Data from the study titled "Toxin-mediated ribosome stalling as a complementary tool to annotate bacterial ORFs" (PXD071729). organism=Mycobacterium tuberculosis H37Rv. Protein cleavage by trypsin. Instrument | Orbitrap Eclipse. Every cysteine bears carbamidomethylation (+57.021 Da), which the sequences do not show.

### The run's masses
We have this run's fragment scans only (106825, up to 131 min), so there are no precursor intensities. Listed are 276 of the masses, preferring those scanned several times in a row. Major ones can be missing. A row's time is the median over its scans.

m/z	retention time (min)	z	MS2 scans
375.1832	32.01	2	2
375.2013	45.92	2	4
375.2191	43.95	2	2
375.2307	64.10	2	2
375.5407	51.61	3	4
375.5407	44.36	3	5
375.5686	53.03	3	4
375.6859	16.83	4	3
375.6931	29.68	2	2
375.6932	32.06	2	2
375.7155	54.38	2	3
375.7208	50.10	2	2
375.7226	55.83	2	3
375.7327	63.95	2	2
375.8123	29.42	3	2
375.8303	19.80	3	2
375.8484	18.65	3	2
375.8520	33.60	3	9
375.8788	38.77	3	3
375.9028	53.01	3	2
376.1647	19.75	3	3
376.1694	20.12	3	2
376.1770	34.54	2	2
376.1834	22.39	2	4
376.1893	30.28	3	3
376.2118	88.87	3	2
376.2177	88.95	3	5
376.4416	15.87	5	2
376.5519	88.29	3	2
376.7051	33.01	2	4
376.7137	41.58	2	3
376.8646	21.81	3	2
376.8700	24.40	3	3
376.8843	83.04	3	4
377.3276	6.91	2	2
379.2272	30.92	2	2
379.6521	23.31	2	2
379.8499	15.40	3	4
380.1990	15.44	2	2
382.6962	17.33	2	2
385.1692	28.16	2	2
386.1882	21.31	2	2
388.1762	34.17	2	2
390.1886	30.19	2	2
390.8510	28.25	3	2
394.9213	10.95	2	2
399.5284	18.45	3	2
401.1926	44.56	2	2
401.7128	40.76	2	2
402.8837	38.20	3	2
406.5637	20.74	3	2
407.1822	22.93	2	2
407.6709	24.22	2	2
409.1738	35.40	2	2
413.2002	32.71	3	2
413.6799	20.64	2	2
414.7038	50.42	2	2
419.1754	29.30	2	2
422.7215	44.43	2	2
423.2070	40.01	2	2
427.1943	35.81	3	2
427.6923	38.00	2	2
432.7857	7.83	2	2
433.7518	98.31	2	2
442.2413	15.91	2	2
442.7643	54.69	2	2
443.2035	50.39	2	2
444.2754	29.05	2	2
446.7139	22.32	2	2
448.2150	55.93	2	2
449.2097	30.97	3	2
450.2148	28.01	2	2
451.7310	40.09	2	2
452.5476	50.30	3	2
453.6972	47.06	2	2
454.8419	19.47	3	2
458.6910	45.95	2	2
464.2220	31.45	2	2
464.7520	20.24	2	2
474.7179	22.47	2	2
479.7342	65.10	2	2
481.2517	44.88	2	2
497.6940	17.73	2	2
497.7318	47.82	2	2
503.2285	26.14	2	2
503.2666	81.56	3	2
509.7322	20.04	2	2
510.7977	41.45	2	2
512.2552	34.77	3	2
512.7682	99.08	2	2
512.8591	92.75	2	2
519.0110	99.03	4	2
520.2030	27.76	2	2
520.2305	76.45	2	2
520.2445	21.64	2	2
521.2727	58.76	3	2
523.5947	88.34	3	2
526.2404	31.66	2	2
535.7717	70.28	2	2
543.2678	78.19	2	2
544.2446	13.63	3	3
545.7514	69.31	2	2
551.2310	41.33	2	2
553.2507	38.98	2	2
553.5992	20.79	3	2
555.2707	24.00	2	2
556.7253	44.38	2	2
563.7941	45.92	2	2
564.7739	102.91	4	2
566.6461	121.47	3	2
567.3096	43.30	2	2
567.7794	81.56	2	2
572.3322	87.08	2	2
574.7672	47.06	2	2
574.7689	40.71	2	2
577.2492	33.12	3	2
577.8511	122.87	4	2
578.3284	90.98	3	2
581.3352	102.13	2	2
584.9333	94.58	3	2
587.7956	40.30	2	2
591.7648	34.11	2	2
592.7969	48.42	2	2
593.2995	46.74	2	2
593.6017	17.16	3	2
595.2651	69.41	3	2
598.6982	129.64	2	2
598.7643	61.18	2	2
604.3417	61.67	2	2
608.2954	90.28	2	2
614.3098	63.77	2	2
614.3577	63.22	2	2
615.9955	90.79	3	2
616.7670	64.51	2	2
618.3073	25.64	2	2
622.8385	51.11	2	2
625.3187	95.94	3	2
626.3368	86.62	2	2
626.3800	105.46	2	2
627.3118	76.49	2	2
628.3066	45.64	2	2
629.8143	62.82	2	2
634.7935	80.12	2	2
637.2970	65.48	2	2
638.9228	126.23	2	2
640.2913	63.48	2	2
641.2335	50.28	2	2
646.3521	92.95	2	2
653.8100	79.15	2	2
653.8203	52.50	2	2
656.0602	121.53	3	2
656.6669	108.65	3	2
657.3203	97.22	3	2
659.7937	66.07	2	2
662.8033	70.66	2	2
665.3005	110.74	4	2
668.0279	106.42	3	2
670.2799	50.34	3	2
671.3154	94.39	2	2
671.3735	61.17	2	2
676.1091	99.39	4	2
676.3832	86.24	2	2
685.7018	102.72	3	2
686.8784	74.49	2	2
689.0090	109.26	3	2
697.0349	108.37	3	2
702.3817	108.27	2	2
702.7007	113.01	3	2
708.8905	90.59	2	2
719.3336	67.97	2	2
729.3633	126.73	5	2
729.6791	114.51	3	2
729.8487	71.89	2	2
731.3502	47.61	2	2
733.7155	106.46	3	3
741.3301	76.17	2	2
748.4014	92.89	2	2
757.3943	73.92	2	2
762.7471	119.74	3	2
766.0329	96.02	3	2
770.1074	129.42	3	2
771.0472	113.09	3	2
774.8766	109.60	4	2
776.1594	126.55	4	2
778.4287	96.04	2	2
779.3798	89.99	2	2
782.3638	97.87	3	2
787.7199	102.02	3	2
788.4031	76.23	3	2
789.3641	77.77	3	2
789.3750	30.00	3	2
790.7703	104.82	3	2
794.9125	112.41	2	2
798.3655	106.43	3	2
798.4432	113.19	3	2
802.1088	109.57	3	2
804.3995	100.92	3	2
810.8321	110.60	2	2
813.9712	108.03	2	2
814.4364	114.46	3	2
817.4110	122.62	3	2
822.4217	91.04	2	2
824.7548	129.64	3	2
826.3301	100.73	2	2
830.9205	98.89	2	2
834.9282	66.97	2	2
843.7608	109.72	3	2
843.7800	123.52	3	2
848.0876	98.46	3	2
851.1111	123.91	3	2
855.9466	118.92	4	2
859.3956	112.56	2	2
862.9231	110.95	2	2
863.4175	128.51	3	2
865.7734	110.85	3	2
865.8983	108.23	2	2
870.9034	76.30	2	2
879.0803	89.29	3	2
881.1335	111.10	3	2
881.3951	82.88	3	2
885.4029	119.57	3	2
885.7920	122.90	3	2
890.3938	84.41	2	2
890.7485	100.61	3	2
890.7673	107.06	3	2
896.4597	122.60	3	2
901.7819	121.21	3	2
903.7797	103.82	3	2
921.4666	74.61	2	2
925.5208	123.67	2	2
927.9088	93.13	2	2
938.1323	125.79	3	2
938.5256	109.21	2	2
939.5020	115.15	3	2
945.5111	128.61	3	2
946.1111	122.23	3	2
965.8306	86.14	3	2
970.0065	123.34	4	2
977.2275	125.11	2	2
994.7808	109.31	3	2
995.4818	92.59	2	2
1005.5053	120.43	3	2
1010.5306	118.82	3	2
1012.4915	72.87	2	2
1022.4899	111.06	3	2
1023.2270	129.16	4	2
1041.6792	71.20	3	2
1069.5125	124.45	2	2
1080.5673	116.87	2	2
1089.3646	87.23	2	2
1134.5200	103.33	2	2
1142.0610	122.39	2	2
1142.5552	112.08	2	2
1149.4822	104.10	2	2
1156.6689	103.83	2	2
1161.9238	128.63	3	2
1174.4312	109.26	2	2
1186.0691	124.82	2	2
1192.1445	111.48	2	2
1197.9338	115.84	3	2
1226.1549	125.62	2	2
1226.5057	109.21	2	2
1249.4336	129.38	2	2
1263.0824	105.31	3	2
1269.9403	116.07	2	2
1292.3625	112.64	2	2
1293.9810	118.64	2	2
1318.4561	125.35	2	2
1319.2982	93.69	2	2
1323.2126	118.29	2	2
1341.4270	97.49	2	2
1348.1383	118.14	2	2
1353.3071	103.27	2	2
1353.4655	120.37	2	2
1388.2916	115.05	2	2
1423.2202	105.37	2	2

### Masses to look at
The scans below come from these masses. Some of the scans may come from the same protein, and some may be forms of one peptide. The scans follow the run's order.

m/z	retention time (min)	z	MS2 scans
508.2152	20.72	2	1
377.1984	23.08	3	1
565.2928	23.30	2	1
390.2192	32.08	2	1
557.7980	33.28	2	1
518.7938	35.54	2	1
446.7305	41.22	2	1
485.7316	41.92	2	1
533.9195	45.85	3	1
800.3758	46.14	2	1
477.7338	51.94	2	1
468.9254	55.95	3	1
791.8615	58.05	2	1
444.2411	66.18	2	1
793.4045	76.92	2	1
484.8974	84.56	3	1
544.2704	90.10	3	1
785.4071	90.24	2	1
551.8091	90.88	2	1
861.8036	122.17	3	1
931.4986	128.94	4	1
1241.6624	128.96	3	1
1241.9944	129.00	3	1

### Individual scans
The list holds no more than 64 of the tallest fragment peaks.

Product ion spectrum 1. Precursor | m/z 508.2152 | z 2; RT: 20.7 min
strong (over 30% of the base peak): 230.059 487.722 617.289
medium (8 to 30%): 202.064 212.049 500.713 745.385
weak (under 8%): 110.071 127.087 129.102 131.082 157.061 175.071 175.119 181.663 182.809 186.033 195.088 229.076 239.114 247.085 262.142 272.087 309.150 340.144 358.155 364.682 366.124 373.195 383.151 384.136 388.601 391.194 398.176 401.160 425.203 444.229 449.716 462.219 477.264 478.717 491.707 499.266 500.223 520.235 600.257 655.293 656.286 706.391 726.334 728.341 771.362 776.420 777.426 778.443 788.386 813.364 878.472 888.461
Matched peaks: 129.102 y1-H2O, 175.071 a2, 262.142 y2, 272.087 b3-H2O, 398.176 y7-H2O++, 425.203 y3, 655.293 y5, 726.334 y6, 813.364 y7
Interpretation: SDSATEYDK
ID confidence: 0.90
Next best: none
Source protein: Probable aldehyde dehydrogenase (Rv0223c, I6X8S7)

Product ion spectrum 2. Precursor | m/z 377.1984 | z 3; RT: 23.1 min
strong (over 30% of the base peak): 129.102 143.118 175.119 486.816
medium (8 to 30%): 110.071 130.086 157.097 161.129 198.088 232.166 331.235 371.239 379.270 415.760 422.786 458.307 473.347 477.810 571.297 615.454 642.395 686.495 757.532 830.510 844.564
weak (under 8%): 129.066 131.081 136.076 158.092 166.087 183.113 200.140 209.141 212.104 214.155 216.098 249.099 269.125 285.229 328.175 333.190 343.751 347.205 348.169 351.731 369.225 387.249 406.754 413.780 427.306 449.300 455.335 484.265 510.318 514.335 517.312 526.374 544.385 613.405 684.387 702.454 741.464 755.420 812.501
Matched peaks: 110.071 immonium H, 158.092 y1-NH3, 175.119 y1, 183.113 b2-CH4SO, 347.205 y3, 484.265 y4, 571.297 y5, 684.387 y6, 755.420 y7
Interpretation: VM[+15.9949]QALSHTAR
ID confidence: 0.90
Next best: none
Source protein: Glutamate decarboxylase (gadB, I6YG46)

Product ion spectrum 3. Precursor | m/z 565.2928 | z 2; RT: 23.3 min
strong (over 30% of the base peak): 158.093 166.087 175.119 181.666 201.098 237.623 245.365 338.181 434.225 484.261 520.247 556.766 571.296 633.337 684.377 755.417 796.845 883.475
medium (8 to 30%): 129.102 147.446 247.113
The same neutral mass as scan 2, at another charge and at about the same time. The peaks in common include scan 2's y1, y4, y5, y6 and y7.
Matched peaks: 158.093 y1-NH3, 175.119 y1, 247.113 b2, 338.181 int(LSH), 484.261 y4, 571.296 y5, 684.377 y6, 755.417 y7, 883.475 y8
Interpretation: VM[+15.9949]QALSHTAR
ID confidence: 0.99
Next best: none
Source protein: Glutamate decarboxylase (gadB, I6YG46)

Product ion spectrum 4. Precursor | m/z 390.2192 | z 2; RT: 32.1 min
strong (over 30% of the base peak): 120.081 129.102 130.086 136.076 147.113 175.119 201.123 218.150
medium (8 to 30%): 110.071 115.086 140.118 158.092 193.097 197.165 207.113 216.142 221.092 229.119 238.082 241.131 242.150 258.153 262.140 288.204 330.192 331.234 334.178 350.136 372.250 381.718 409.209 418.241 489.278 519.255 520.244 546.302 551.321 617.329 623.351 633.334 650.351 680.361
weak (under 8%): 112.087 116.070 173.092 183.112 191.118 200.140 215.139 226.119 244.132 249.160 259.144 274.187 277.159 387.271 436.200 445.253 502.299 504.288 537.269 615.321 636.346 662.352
Matched peaks: 129.102 y1-H2O, 130.086 y1-NH3, 136.076 immonium Y, 147.113 y1, 200.140 y2-H2O, 201.123 a2, 218.150 y2, 229.119 b2, 331.234 y3, 334.178 int(GYI), 350.136 int(EGY), 551.321 y5, 615.321 b6-H2O, 662.352 y6-H2O, 680.361 y6
Interpretation: VEGYIAK
ID confidence: 0.99
Next best: none
Source protein: Probable aldehyde dehydrogenase (Rv0223c, I6X8S7)

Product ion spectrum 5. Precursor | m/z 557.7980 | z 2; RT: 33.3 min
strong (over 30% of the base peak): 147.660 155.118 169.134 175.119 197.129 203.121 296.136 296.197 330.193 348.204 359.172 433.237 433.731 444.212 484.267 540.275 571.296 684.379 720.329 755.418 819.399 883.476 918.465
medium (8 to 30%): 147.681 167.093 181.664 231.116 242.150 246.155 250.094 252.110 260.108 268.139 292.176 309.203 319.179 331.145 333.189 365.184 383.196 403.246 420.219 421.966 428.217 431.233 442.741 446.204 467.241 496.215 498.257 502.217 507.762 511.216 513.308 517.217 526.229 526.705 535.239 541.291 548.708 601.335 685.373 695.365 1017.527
Matched peaks: 175.119 y1, 203.121 a2, 231.116 b2, 246.155 y2, 331.145 int(MQA), 359.172 b3, 433.237 y8-H2O++, 433.731 y8-NH3++, 467.241 y4-NH3, 484.267 y4, 507.762 y9++, 571.296 y5, 684.379 y6, 755.418 y7, 883.476 y8
Interpretation: VMQALSHTAR via the M+1 peak
ID confidence: 0.99
Next best: none
Source protein: Glutamate decarboxylase (gadB, I6YG46)

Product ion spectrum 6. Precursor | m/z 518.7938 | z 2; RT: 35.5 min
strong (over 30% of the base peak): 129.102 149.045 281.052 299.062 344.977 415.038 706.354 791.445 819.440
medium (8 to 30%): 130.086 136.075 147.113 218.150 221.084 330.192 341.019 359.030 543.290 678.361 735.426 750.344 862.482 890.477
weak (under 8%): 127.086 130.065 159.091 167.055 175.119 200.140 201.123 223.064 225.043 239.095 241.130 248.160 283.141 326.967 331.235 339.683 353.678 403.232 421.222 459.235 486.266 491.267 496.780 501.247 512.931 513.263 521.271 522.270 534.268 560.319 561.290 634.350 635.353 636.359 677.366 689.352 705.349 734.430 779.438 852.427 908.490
Relative to scan 4, this peptide measures about 257.15 Da heavier. Recurring here: scan 4's y1, y2 and y3. Shifted by that mass: scan 4's b2 to 486.266 (b4 here).
Matched peaks: 129.102 y1-H2O, 130.086 y1-NH3, 136.075 immonium Y, 147.113 y1, 200.140 y2-H2O, 201.123 y2-NH3, 218.150 y2, 241.130 b2-NH3, 331.235 y3, 353.678 b6++, 486.266 b4, 543.290 b5, 678.361 a6, 706.354 b6, 779.438 y7, 791.445 a7, 819.440 b7, 862.482 a8, 890.477 b8
Interpretation: TRVEGYIAK
ID confidence: 0.99
Next best: none
Source protein: Probable aldehyde dehydrogenase (Rv0223c, I6X8S7)

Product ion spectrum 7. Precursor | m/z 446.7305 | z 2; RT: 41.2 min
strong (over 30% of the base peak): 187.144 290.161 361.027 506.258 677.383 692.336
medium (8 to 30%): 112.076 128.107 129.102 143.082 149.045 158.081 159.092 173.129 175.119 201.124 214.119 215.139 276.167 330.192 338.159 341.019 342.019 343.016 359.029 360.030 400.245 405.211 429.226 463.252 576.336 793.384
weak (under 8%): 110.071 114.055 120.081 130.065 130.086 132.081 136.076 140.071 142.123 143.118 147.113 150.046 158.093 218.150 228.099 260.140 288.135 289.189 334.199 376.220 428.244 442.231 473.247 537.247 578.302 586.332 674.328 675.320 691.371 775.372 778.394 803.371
Matched peaks: 158.093 y1-NH3, 159.092 immonium W, 173.129 a2, 175.119 y1, 201.124 b2, 276.167 y2, 338.159 y5-NH3++, 405.211 y3, 506.258 y4, 674.328 y5-H2O, 692.336 y5, 775.372 y6-H2O, 793.384 y6
Interpretation: VTWTETR
ID confidence: 0.99
Next best: none
Source protein: Probable aldehyde dehydrogenase (Rv0223c, I6X8S7)
Looks chimeric with: TITISSAAK/2 at m/z 446.26, with 147.113 y1, 215.139 b2, 218.150 y2, 289.189 y3, 376.220 y4, 463.252 y5, 576.336 y6, 677.383 y7

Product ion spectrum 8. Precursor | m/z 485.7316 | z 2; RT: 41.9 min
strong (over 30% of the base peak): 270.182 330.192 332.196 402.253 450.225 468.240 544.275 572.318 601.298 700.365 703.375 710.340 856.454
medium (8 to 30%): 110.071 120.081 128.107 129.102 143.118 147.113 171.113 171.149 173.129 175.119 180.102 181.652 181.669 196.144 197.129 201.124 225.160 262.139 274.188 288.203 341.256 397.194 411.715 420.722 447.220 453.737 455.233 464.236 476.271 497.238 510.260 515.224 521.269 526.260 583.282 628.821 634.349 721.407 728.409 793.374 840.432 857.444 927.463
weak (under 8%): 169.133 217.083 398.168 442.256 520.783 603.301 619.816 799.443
Matched peaks: 120.081 immonium F, 129.102 y1-H2O, 147.113 y1, 197.129 b2-CH4SO, 262.139 y2, 510.260 y4, 710.340 y6, 793.374 y7-CH4SO
Interpretation: LM[+15.9949]AETFDK
ID confidence: 0.90
Next best: none
Source protein: Glutamate decarboxylase (gadB, I6YG46)

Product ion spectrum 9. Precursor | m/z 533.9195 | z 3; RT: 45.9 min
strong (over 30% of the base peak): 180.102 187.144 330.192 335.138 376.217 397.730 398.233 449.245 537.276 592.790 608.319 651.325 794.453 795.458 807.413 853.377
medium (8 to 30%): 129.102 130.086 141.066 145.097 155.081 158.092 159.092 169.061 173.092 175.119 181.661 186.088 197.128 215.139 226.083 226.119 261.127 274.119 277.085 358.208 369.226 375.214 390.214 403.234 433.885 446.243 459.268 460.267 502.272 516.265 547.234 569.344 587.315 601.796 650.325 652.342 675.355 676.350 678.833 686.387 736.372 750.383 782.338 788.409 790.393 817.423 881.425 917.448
Matched peaks: 129.102 y1-H2O, 130.086 y1-NH3, 226.083 b2-H2O, 403.234 y3, 433.885 y11+++, 537.276 y9++, 592.790 y10-H2O++, 601.796 y10++, 650.325 y11++, 678.833 y12++, 788.409 y6, 917.448 y7
Interpretation: ENGPEGVEHFTQQK
ID confidence: 0.90
Next best: none
Source protein: Probable aldehyde dehydrogenase (Rv0223c, I6X8S7)

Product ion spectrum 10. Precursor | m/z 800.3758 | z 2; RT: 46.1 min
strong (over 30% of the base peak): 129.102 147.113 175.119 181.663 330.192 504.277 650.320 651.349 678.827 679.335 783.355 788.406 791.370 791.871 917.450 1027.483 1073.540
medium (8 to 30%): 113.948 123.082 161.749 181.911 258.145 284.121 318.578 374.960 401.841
The same neutral mass as scan 9, at another charge and at about the same time. Recurring here: scan 9's y6, y7, y11++ and y12++.
Matched peaks: 129.102 y1-H2O, 147.113 y1, 258.145 y2-NH3, 504.277 y4, 650.320 y11++, 651.349 y5, 678.827 y12++, 788.406 y6, 791.370 p-H2O++, 791.871 p-NH3++, 917.450 y7, 1073.540 y9
Interpretation: ENGPEGVEHFTQQK
ID confidence: 0.99
Next best: none
Source protein: Probable aldehyde dehydrogenase (Rv0223c, I6X8S7)

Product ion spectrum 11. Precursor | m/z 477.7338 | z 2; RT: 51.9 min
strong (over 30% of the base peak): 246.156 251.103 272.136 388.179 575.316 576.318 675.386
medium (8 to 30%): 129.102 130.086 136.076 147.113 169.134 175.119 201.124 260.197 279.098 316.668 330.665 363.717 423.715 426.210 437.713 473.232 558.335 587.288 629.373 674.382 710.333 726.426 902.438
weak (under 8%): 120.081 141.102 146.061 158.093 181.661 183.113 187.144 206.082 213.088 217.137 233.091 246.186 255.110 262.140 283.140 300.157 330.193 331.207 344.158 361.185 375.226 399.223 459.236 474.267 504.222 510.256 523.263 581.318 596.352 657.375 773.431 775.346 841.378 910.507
Against scan 8, the neutral mass is about 16.00 Da lighter. Recurring here: that scan's y1, y2, y4 and y6.
Matched peaks: 120.081 immonium F, 129.102 y1-H2O, 130.086 y1-NH3, 147.113 y1, 217.137 a2, 262.140 y2, 510.256 y4, 710.333 y6, 841.378 y7
Interpretation: LMAETFDK
ID confidence: 0.90
Next best: none
Source protein: Glutamate decarboxylase (gadB, I6YG46)
Looks chimeric with: DYVTIDAR/2 at m/z 476.74, with 175.119 y1, 246.156 y2, 279.098 b2, 361.185 y3, 474.267 y4, 575.316 y5, 674.382 y6

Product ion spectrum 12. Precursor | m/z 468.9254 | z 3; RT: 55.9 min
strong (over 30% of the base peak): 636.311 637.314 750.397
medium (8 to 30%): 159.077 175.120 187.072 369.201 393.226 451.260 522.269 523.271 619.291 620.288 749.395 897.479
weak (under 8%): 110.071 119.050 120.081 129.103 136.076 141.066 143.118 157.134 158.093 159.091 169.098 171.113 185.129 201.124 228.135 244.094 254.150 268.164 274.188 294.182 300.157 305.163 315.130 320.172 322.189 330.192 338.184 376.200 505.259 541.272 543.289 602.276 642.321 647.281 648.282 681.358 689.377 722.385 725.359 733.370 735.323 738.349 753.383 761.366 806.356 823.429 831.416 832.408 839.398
Matched peaks: 110.071 immonium H, 143.118 a2, 158.093 y1-NH3, 171.113 b2, 175.120 y1, 274.188 y2, 543.289 y5, 897.479 y9
Interpretation: AVSLHPGVTPGDVR
ID confidence: 0.90
Next best: none
Source protein: Cholesterol ring-cleaving hydrolase IpdB subunit (ipdB, P9WPV9)
Looks chimeric with: DAINEAFR/2 at m/z 468.23, with 187.072 b2, 300.157 b3, 322.189 y2, 393.226 y3, 522.269 y4, 636.311 y5, 749.395 y6

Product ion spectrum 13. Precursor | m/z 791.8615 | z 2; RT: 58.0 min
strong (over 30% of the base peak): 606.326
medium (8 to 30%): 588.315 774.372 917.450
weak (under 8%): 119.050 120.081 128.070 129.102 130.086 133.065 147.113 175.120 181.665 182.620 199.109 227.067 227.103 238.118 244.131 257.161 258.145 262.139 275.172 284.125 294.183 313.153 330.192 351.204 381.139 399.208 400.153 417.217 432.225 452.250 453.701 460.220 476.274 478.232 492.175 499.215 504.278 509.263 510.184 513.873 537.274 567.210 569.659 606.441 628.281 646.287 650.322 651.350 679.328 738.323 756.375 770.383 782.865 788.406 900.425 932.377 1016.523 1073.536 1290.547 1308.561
Compared with scan 9, the neutral mass is about 17.03 Da lighter. The peaks in common include that scan's y6, y7, y9++ and y11++.
Matched peaks: 120.081 immonium F, 129.102 y1-H2O, 130.086 y1-NH3, 147.113 y1, 227.067 b2, 257.161 y2-H2O, 258.145 y2-NH3, 275.172 y2, 284.125 int(GPE), 381.139 b4, 492.175 b5-H2O, 504.278 y4, 510.184 b5, 537.274 y9++, 567.210 b6, 650.322 y11++, 651.350 y5, 782.865 p-H2O++, 788.406 y6, 900.425 y7-NH3, 917.450 y7, 932.377 b9, 1016.523 y8, 1073.536 y9, 1290.547 b12-H2O, 1308.561 b12
Interpretation: EN[-17.0265]GPEGVEHFTQQK
ID confidence: 0.75
Next best: something else (confidence 0.25)
Source protein: Probable aldehyde dehydrogenase (Rv0223c, I6X8S7), if the peptide is right

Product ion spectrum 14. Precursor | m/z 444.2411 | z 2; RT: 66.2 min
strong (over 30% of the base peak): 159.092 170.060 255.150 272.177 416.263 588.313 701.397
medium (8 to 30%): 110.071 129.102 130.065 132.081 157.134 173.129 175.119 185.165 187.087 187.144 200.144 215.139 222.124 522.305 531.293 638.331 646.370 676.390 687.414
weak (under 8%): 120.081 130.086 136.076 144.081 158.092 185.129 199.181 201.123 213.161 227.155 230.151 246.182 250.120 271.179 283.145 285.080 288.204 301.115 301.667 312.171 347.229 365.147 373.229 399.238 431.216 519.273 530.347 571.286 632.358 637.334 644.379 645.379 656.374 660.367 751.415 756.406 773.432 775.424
Matched peaks: 158.092 y1-NH3, 159.092 immonium W, 175.119 y1, 271.179 y2-NH3, 272.177 a2, 288.204 y2, 301.115 int(GDQ), 399.238 y3-NH3, 416.263 y3, 531.293 y4, 571.286 y5-NH3, 588.313 y5, 701.397 y6
Interpretation: WLGDQLR
ID confidence: 0.99
Next best: none
Source protein: Glutamate decarboxylase (gadB, I6YG46)

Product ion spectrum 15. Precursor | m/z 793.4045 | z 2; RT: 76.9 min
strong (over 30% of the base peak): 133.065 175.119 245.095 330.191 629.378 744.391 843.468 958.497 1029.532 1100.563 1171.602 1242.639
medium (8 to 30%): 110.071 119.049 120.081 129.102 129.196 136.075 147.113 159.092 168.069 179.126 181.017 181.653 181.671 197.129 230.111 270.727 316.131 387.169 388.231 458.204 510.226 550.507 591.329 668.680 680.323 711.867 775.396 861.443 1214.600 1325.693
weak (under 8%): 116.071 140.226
Matched peaks: 175.119 y1, 197.129 b2, 245.095 int(PM[+15.9949]), 316.131 int(PM[+15.9949]A), 387.169 int(PM[+15.9949]AA), 388.231 y4, 458.204 int(PM[+15.9949]AAA), 629.378 y7, 744.391 y8, 843.468 y9, 958.497 y10, 1029.532 y11, 1100.563 y12, 1171.602 y13, 1242.639 y14
Interpretation: VPM[+15.9949]AAAADVDAAVAAAR
ID confidence: 0.99
Next best: none
Source protein: Probable aldehyde dehydrogenase (Rv0223c, I6X8S7)

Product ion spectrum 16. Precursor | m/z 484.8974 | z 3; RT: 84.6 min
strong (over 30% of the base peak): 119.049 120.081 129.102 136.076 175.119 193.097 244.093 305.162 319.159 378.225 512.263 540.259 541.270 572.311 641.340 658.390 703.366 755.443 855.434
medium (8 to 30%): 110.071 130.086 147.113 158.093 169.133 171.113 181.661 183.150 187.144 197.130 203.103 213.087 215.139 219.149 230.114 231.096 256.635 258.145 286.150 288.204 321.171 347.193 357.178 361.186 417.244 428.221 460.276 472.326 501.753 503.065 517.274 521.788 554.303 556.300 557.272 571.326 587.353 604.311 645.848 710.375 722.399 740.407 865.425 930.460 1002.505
Matched peaks: 110.071 immonium H, 120.081 immonium F, 136.076 immonium Y, 158.093 y1-NH3, 175.119 y1, 193.097 a2, 288.204 y2, 321.171 y5++, 417.244 y3, 428.221 y7++, 501.753 y8++, 554.303 y4, 557.272 y9-H2O++, 641.340 y5, 722.399 y6-H2O, 740.407 y6, 855.434 y7, 1002.505 y8
Interpretation: GYTEFDVSHELR
ID confidence: 0.99
Next best: none
Source protein: Glutamate decarboxylase (gadB, I6YG46)

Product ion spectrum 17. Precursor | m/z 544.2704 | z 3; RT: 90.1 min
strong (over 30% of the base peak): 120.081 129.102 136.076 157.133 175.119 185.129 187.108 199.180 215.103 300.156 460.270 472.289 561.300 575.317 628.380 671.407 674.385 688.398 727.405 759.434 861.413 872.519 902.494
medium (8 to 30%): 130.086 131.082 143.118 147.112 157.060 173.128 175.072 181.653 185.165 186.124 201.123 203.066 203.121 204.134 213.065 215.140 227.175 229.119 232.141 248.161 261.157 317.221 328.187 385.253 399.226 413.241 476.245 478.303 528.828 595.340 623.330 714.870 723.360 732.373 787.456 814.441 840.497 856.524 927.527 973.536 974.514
Matched peaks: 120.081 immonium F, 129.102 y1-H2O, 130.086 y1-NH3, 131.082 y3++, 136.076 immonium Y, 147.112 y1, 175.072 a2, 186.124 y2-H2O, 187.108 y2-NH3, 203.066 b2, 204.134 y2, 261.157 y3, 714.870 y13++
Interpretation: SDSATEYDKLFIGGK
ID confidence: 0.90
Next best: none
Source protein: Probable aldehyde dehydrogenase (Rv0223c, I6X8S7)
Looks chimeric with: IAM[+15.9949]YHALGEGVSPIR/3 at m/z 543.95, with 175.119 y1, 185.129 b2, 385.253 y3, 472.289 y4, 628.380 y6, 814.441 y8, 927.527 y9

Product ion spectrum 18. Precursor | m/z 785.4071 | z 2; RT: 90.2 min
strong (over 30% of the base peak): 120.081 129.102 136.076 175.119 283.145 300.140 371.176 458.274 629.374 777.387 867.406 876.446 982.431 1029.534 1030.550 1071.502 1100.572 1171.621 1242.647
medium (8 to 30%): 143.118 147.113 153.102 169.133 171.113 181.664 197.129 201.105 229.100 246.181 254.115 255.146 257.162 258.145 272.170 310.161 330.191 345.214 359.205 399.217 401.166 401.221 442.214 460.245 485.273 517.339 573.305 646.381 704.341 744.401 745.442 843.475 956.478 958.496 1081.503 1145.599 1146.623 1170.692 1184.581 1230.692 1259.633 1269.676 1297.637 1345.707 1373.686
Compared with scan 15, this peptide measures about 15.99 Da lighter. Recurring here: that scan's y1, y7, y8, y9, y10, y11, y12 and y14.
Matched peaks: 169.133 a2, 175.119 y1, 197.129 b2, 300.140 int(PMA), 310.161 b3-H2O, 371.176 int(PMAA), 401.166 int(ADVD), 442.214 int(PMAAA), 629.374 y7, 744.401 y8, 843.475 y9, 958.496 y10, 1029.534 y11, 1100.572 y12, 1242.647 y14, 1373.686 y15
Interpretation: VPMAAAADVDAAVAAAR
ID confidence: 0.99
Next best: none
Source protein: Probable aldehyde dehydrogenase (Rv0223c, I6X8S7)
Looks chimeric with: KAGEVEYVPSSEVDYMDVSPR/3 at m/z 786.37, with 257.162 b3, 272.170 y2, 359.205 y3, 458.274 y4, 485.273 b5, 704.341 y6, 867.406 y7, 876.446 b8, 982.431 y8, 1081.503 y9

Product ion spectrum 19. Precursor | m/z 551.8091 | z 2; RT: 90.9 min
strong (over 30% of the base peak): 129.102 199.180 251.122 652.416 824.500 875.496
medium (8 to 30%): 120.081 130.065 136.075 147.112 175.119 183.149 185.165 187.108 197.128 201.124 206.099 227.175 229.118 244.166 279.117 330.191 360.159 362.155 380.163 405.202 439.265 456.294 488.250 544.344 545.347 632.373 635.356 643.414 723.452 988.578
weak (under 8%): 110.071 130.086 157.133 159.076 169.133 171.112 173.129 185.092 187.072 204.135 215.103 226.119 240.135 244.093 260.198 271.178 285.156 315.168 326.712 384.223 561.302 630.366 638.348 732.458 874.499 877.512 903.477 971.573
Matched peaks: 120.081 immonium F, 169.133 int(PV-CO), 175.119 y1, 197.128 int(PV), 251.122 a2, 271.178 y2-NH3, 279.117 b2, 326.712 y6++, 362.155 b3-H2O, 380.163 b3, 439.265 y4-NH3, 456.294 y4, 652.416 y6, 723.452 y7, 824.500 y8, 971.573 y9
Interpretation: MFTAPVPALR
ID confidence: 0.99
Next best: none
Source protein: Glutamate decarboxylase (gadB, I6YG46)

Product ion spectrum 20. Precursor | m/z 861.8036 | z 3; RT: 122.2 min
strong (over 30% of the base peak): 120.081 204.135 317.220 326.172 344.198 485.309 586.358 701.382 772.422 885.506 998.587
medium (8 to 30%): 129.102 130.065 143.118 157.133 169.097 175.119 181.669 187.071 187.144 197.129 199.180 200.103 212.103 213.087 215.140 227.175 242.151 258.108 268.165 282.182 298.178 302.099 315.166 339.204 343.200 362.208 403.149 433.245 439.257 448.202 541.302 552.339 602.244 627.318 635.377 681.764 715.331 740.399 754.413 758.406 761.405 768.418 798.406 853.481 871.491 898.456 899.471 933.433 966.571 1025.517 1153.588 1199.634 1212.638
Matched peaks: 120.081 immonium F, 129.102 y1-H2O, 169.097 int(AP), 187.071 int(GE), 187.144 a2, 197.129 b2-H2O, 199.180 int(IL-CO), 200.103 int(AQ), 204.135 y2, 213.087 int(PD), 215.140 b2, 227.175 int(IL), 242.151 int(QL), 258.108 int(GEA), 282.182 int(PAL), 302.099 int(DGE), 317.220 y3, 326.172 int(PDI), 339.204 int(PALG), 344.198 b3-H2O, 362.208 b3, 403.149 int(TDGE), 433.245 b4, 439.257 int(PDIL), 485.309 y5, 552.339 int(PDILL), 586.358 y6, 627.318 b6-H2O, 701.382 y7, 740.399 b7-H2O, 754.413 y8-H2O, 758.406 b7, 772.422 y8, 853.481 b8-H2O, 871.491 b8, 885.506 y9, 966.571 b9-H2O, 998.587 y10
Interpretation: LTFAPDILLTDGEAQLLADTPALGK
ID confidence: 0.99
Next best: none
Source protein: Cholesterol ring-cleaving hydrolase IpdB subunit (ipdB, P9WPV9)

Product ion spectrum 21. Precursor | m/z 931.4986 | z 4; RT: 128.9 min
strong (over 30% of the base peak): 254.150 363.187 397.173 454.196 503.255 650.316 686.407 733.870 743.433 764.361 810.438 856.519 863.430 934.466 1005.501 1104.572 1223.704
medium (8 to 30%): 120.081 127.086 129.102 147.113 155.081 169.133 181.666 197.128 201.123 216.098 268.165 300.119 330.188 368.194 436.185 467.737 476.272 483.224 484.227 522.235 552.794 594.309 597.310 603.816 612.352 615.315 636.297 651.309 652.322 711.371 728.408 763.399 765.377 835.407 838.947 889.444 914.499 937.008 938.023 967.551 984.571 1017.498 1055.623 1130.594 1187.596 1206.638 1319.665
Matched peaks: 120.081 immonium F, 127.086 int(GP-CO), 129.102 y1-H2O, 147.113 y1, 155.081 int(GP), 169.133 int(PV-CO), 197.128 int(PV), 201.123 int(VT), 216.098 int(TN), 254.150 int(PVG), 268.165 int(IGP), 300.119 int(PSD), 363.187 y3, 368.194 int(PAAQ), 397.173 int(PPSD), 467.737 b8++, 476.272 y4, 503.255 b9++, 522.235 b4, 552.794 b10++, 594.309 b11-H2O++, 612.352 y12++, 686.407 y6, 733.870 b13++, 743.433 y7, 764.361 b6, 810.438 y16++, 838.947 y17++, 856.519 y8, 863.430 b7, 934.466 b8, 937.008 y19++, 967.551 y9-NH3, 984.571 y9, 1005.501 b9, 1055.623 y10, 1104.572 b10, 1187.596 b11-H2O, 1223.704 y12, 1319.665 b12
Interpretation: SRYDEIVAAVTNFVTALPVGPPSDPAAQIGPLISEK
ID confidence: 0.99
Next best: none
Source protein: Probable aldehyde dehydrogenase (Rv0223c, I6X8S7)

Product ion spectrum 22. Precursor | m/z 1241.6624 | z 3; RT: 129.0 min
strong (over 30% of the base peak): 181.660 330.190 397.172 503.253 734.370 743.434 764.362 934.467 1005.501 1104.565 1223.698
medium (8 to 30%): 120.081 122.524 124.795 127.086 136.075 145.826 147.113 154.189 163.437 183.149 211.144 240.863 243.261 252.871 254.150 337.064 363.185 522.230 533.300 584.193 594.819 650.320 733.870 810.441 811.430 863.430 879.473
The same neutral mass as scan 21, in a different charge state and at about the same time. The peaks in common include scan 21's b9++, b10, b13++, y1, y3, y7, y12 and y16++.
Matched peaks: 120.081 immonium F, 136.075 immonium Y, 147.113 y1, 183.149 int(LP-CO), 211.144 int(LP), 254.150 int(PVG), 363.185 y3, 397.172 int(PPSD), 503.253 b9++, 522.230 b4, 733.870 b13++, 734.370 b13++ M+1, 743.434 y7, 764.362 b6, 810.441 y16++, 863.430 b7, 879.473 y18-H2O++, 934.467 b8, 1005.501 b9, 1104.565 b10, 1223.698 y12
Interpretation: SRYDEIVAAVTNFVTALPVGPPSDPAAQIGPLISEK
ID confidence: 0.90
Next best: none
Source protein: Probable aldehyde dehydrogenase (Rv0223c, I6X8S7)

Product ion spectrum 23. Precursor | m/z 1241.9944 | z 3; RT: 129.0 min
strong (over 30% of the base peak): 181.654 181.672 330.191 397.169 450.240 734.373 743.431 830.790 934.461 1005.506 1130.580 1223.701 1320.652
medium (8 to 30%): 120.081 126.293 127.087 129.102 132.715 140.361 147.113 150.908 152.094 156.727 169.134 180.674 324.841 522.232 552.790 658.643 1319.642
Matched peaks: 120.081 immonium F, 129.102 y1-H2O, 147.113 y1, 522.232 b4, 552.790 b10++, 743.431 y7, 934.461 b8, 1005.506 b9, 1223.701 y12, 1319.642 b12, 1320.652 b12 M+1
Interpretation: SRYDEIVAAVTNFVTALPVGPPSDPAAQIGPLISEK via the M+1 peak
ID confidence: 0.55
Next best: SRYDEIVAAVTN[+0.9840]FVTALPVGPPSDPAAQIGPLISEK (confidence 0.05); something else (confidence 0.40)
A deamidated peptide is hard to tell from a heavier isotope of the unmodified one.
Source protein: Probable aldehyde dehydrogenase (Rv0223c, I6X8S7), if the peptide is right

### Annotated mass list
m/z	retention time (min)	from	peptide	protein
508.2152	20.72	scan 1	SDSATEYDK	Probable aldehyde dehydrogenase (I6X8S7)
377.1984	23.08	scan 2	VM[+15.9949]QALSHTAR	gadB
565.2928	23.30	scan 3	VM[+15.9949]QALSHTAR	gadB
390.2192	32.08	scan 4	VEGYIAK	Probable aldehyde dehydrogenase (I6X8S7)
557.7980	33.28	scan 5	VMQALSHTAR via the M+1 peak	gadB
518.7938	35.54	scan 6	TRVEGYIAK	Probable aldehyde dehydrogenase (I6X8S7)
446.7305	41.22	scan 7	VTWTETR	Probable aldehyde dehydrogenase (I6X8S7)
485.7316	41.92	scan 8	LM[+15.9949]AETFDK	gadB
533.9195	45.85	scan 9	ENGPEGVEHFTQQK	Probable aldehyde dehydrogenase (I6X8S7)
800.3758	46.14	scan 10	ENGPEGVEHFTQQK	Probable aldehyde dehydrogenase (I6X8S7)
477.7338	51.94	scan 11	LMAETFDK	gadB
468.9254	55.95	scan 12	AVSLHPGVTPGDVR	ipdB
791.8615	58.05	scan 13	EN[-17.0265]GPEGVEHFTQQK (uncertain)	Probable aldehyde dehydrogenase (I6X8S7), if the peptide is right
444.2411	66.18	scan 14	WLGDQLR	gadB
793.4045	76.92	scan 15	VPM[+15.9949]AAAADVDAAVAAAR	Probable aldehyde dehydrogenase (I6X8S7)
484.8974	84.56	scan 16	GYTEFDVSHELR	gadB
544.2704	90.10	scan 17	SDSATEYDKLFIGGK	Probable aldehyde dehydrogenase (I6X8S7)
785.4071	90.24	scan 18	VPMAAAADVDAAVAAAR	Probable aldehyde dehydrogenase (I6X8S7)
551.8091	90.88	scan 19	MFTAPVPALR	gadB
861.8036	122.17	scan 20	LTFAPDILLTDGEAQLLADTPALGK	ipdB
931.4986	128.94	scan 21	SRYDEIVAAVTNFVTALPVGPPSDPAAQIGPLISEK	Probable aldehyde dehydrogenase (I6X8S7)
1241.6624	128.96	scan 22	SRYDEIVAAVTNFVTALPVGPPSDPAAQIGPLISEK	Probable aldehyde dehydrogenase (I6X8S7)
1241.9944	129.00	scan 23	SRYDEIVAAVTNFVTALPVGPPSDPAAQIGPLISEK via the M+1 peak (uncertain)	Probable aldehyde dehydrogenase (I6X8S7), if the peptide is right

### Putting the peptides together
- Scans 1, 4, 6, 7, 9, 10, 15, 17, 18, 21 and 22: 8 peptides of Probable aldehyde dehydrogenase (Rv0223c, I6X8S7). These scans cover residues 2-16, 40-56, 127-133, 299-334, 337-345 and 463-476 of its 487 residues. Scans 13 and 23 may belong here too.
- Scans 2, 3, 5, 8, 11, 14, 16 and 19: 5 peptides of Glutamate decarboxylase (gadB, I6YG46). These scans cover residues 21-30, 74-81, 343-359 and 385-396 of its 460 residues.
- Scans 12 and 20: 2 peptides of Cholesterol ring-cleaving hydrolase IpdB subunit (ipdB, P9WPV9). These scans cover residues 40-64 and 194-207 of its 250 residues.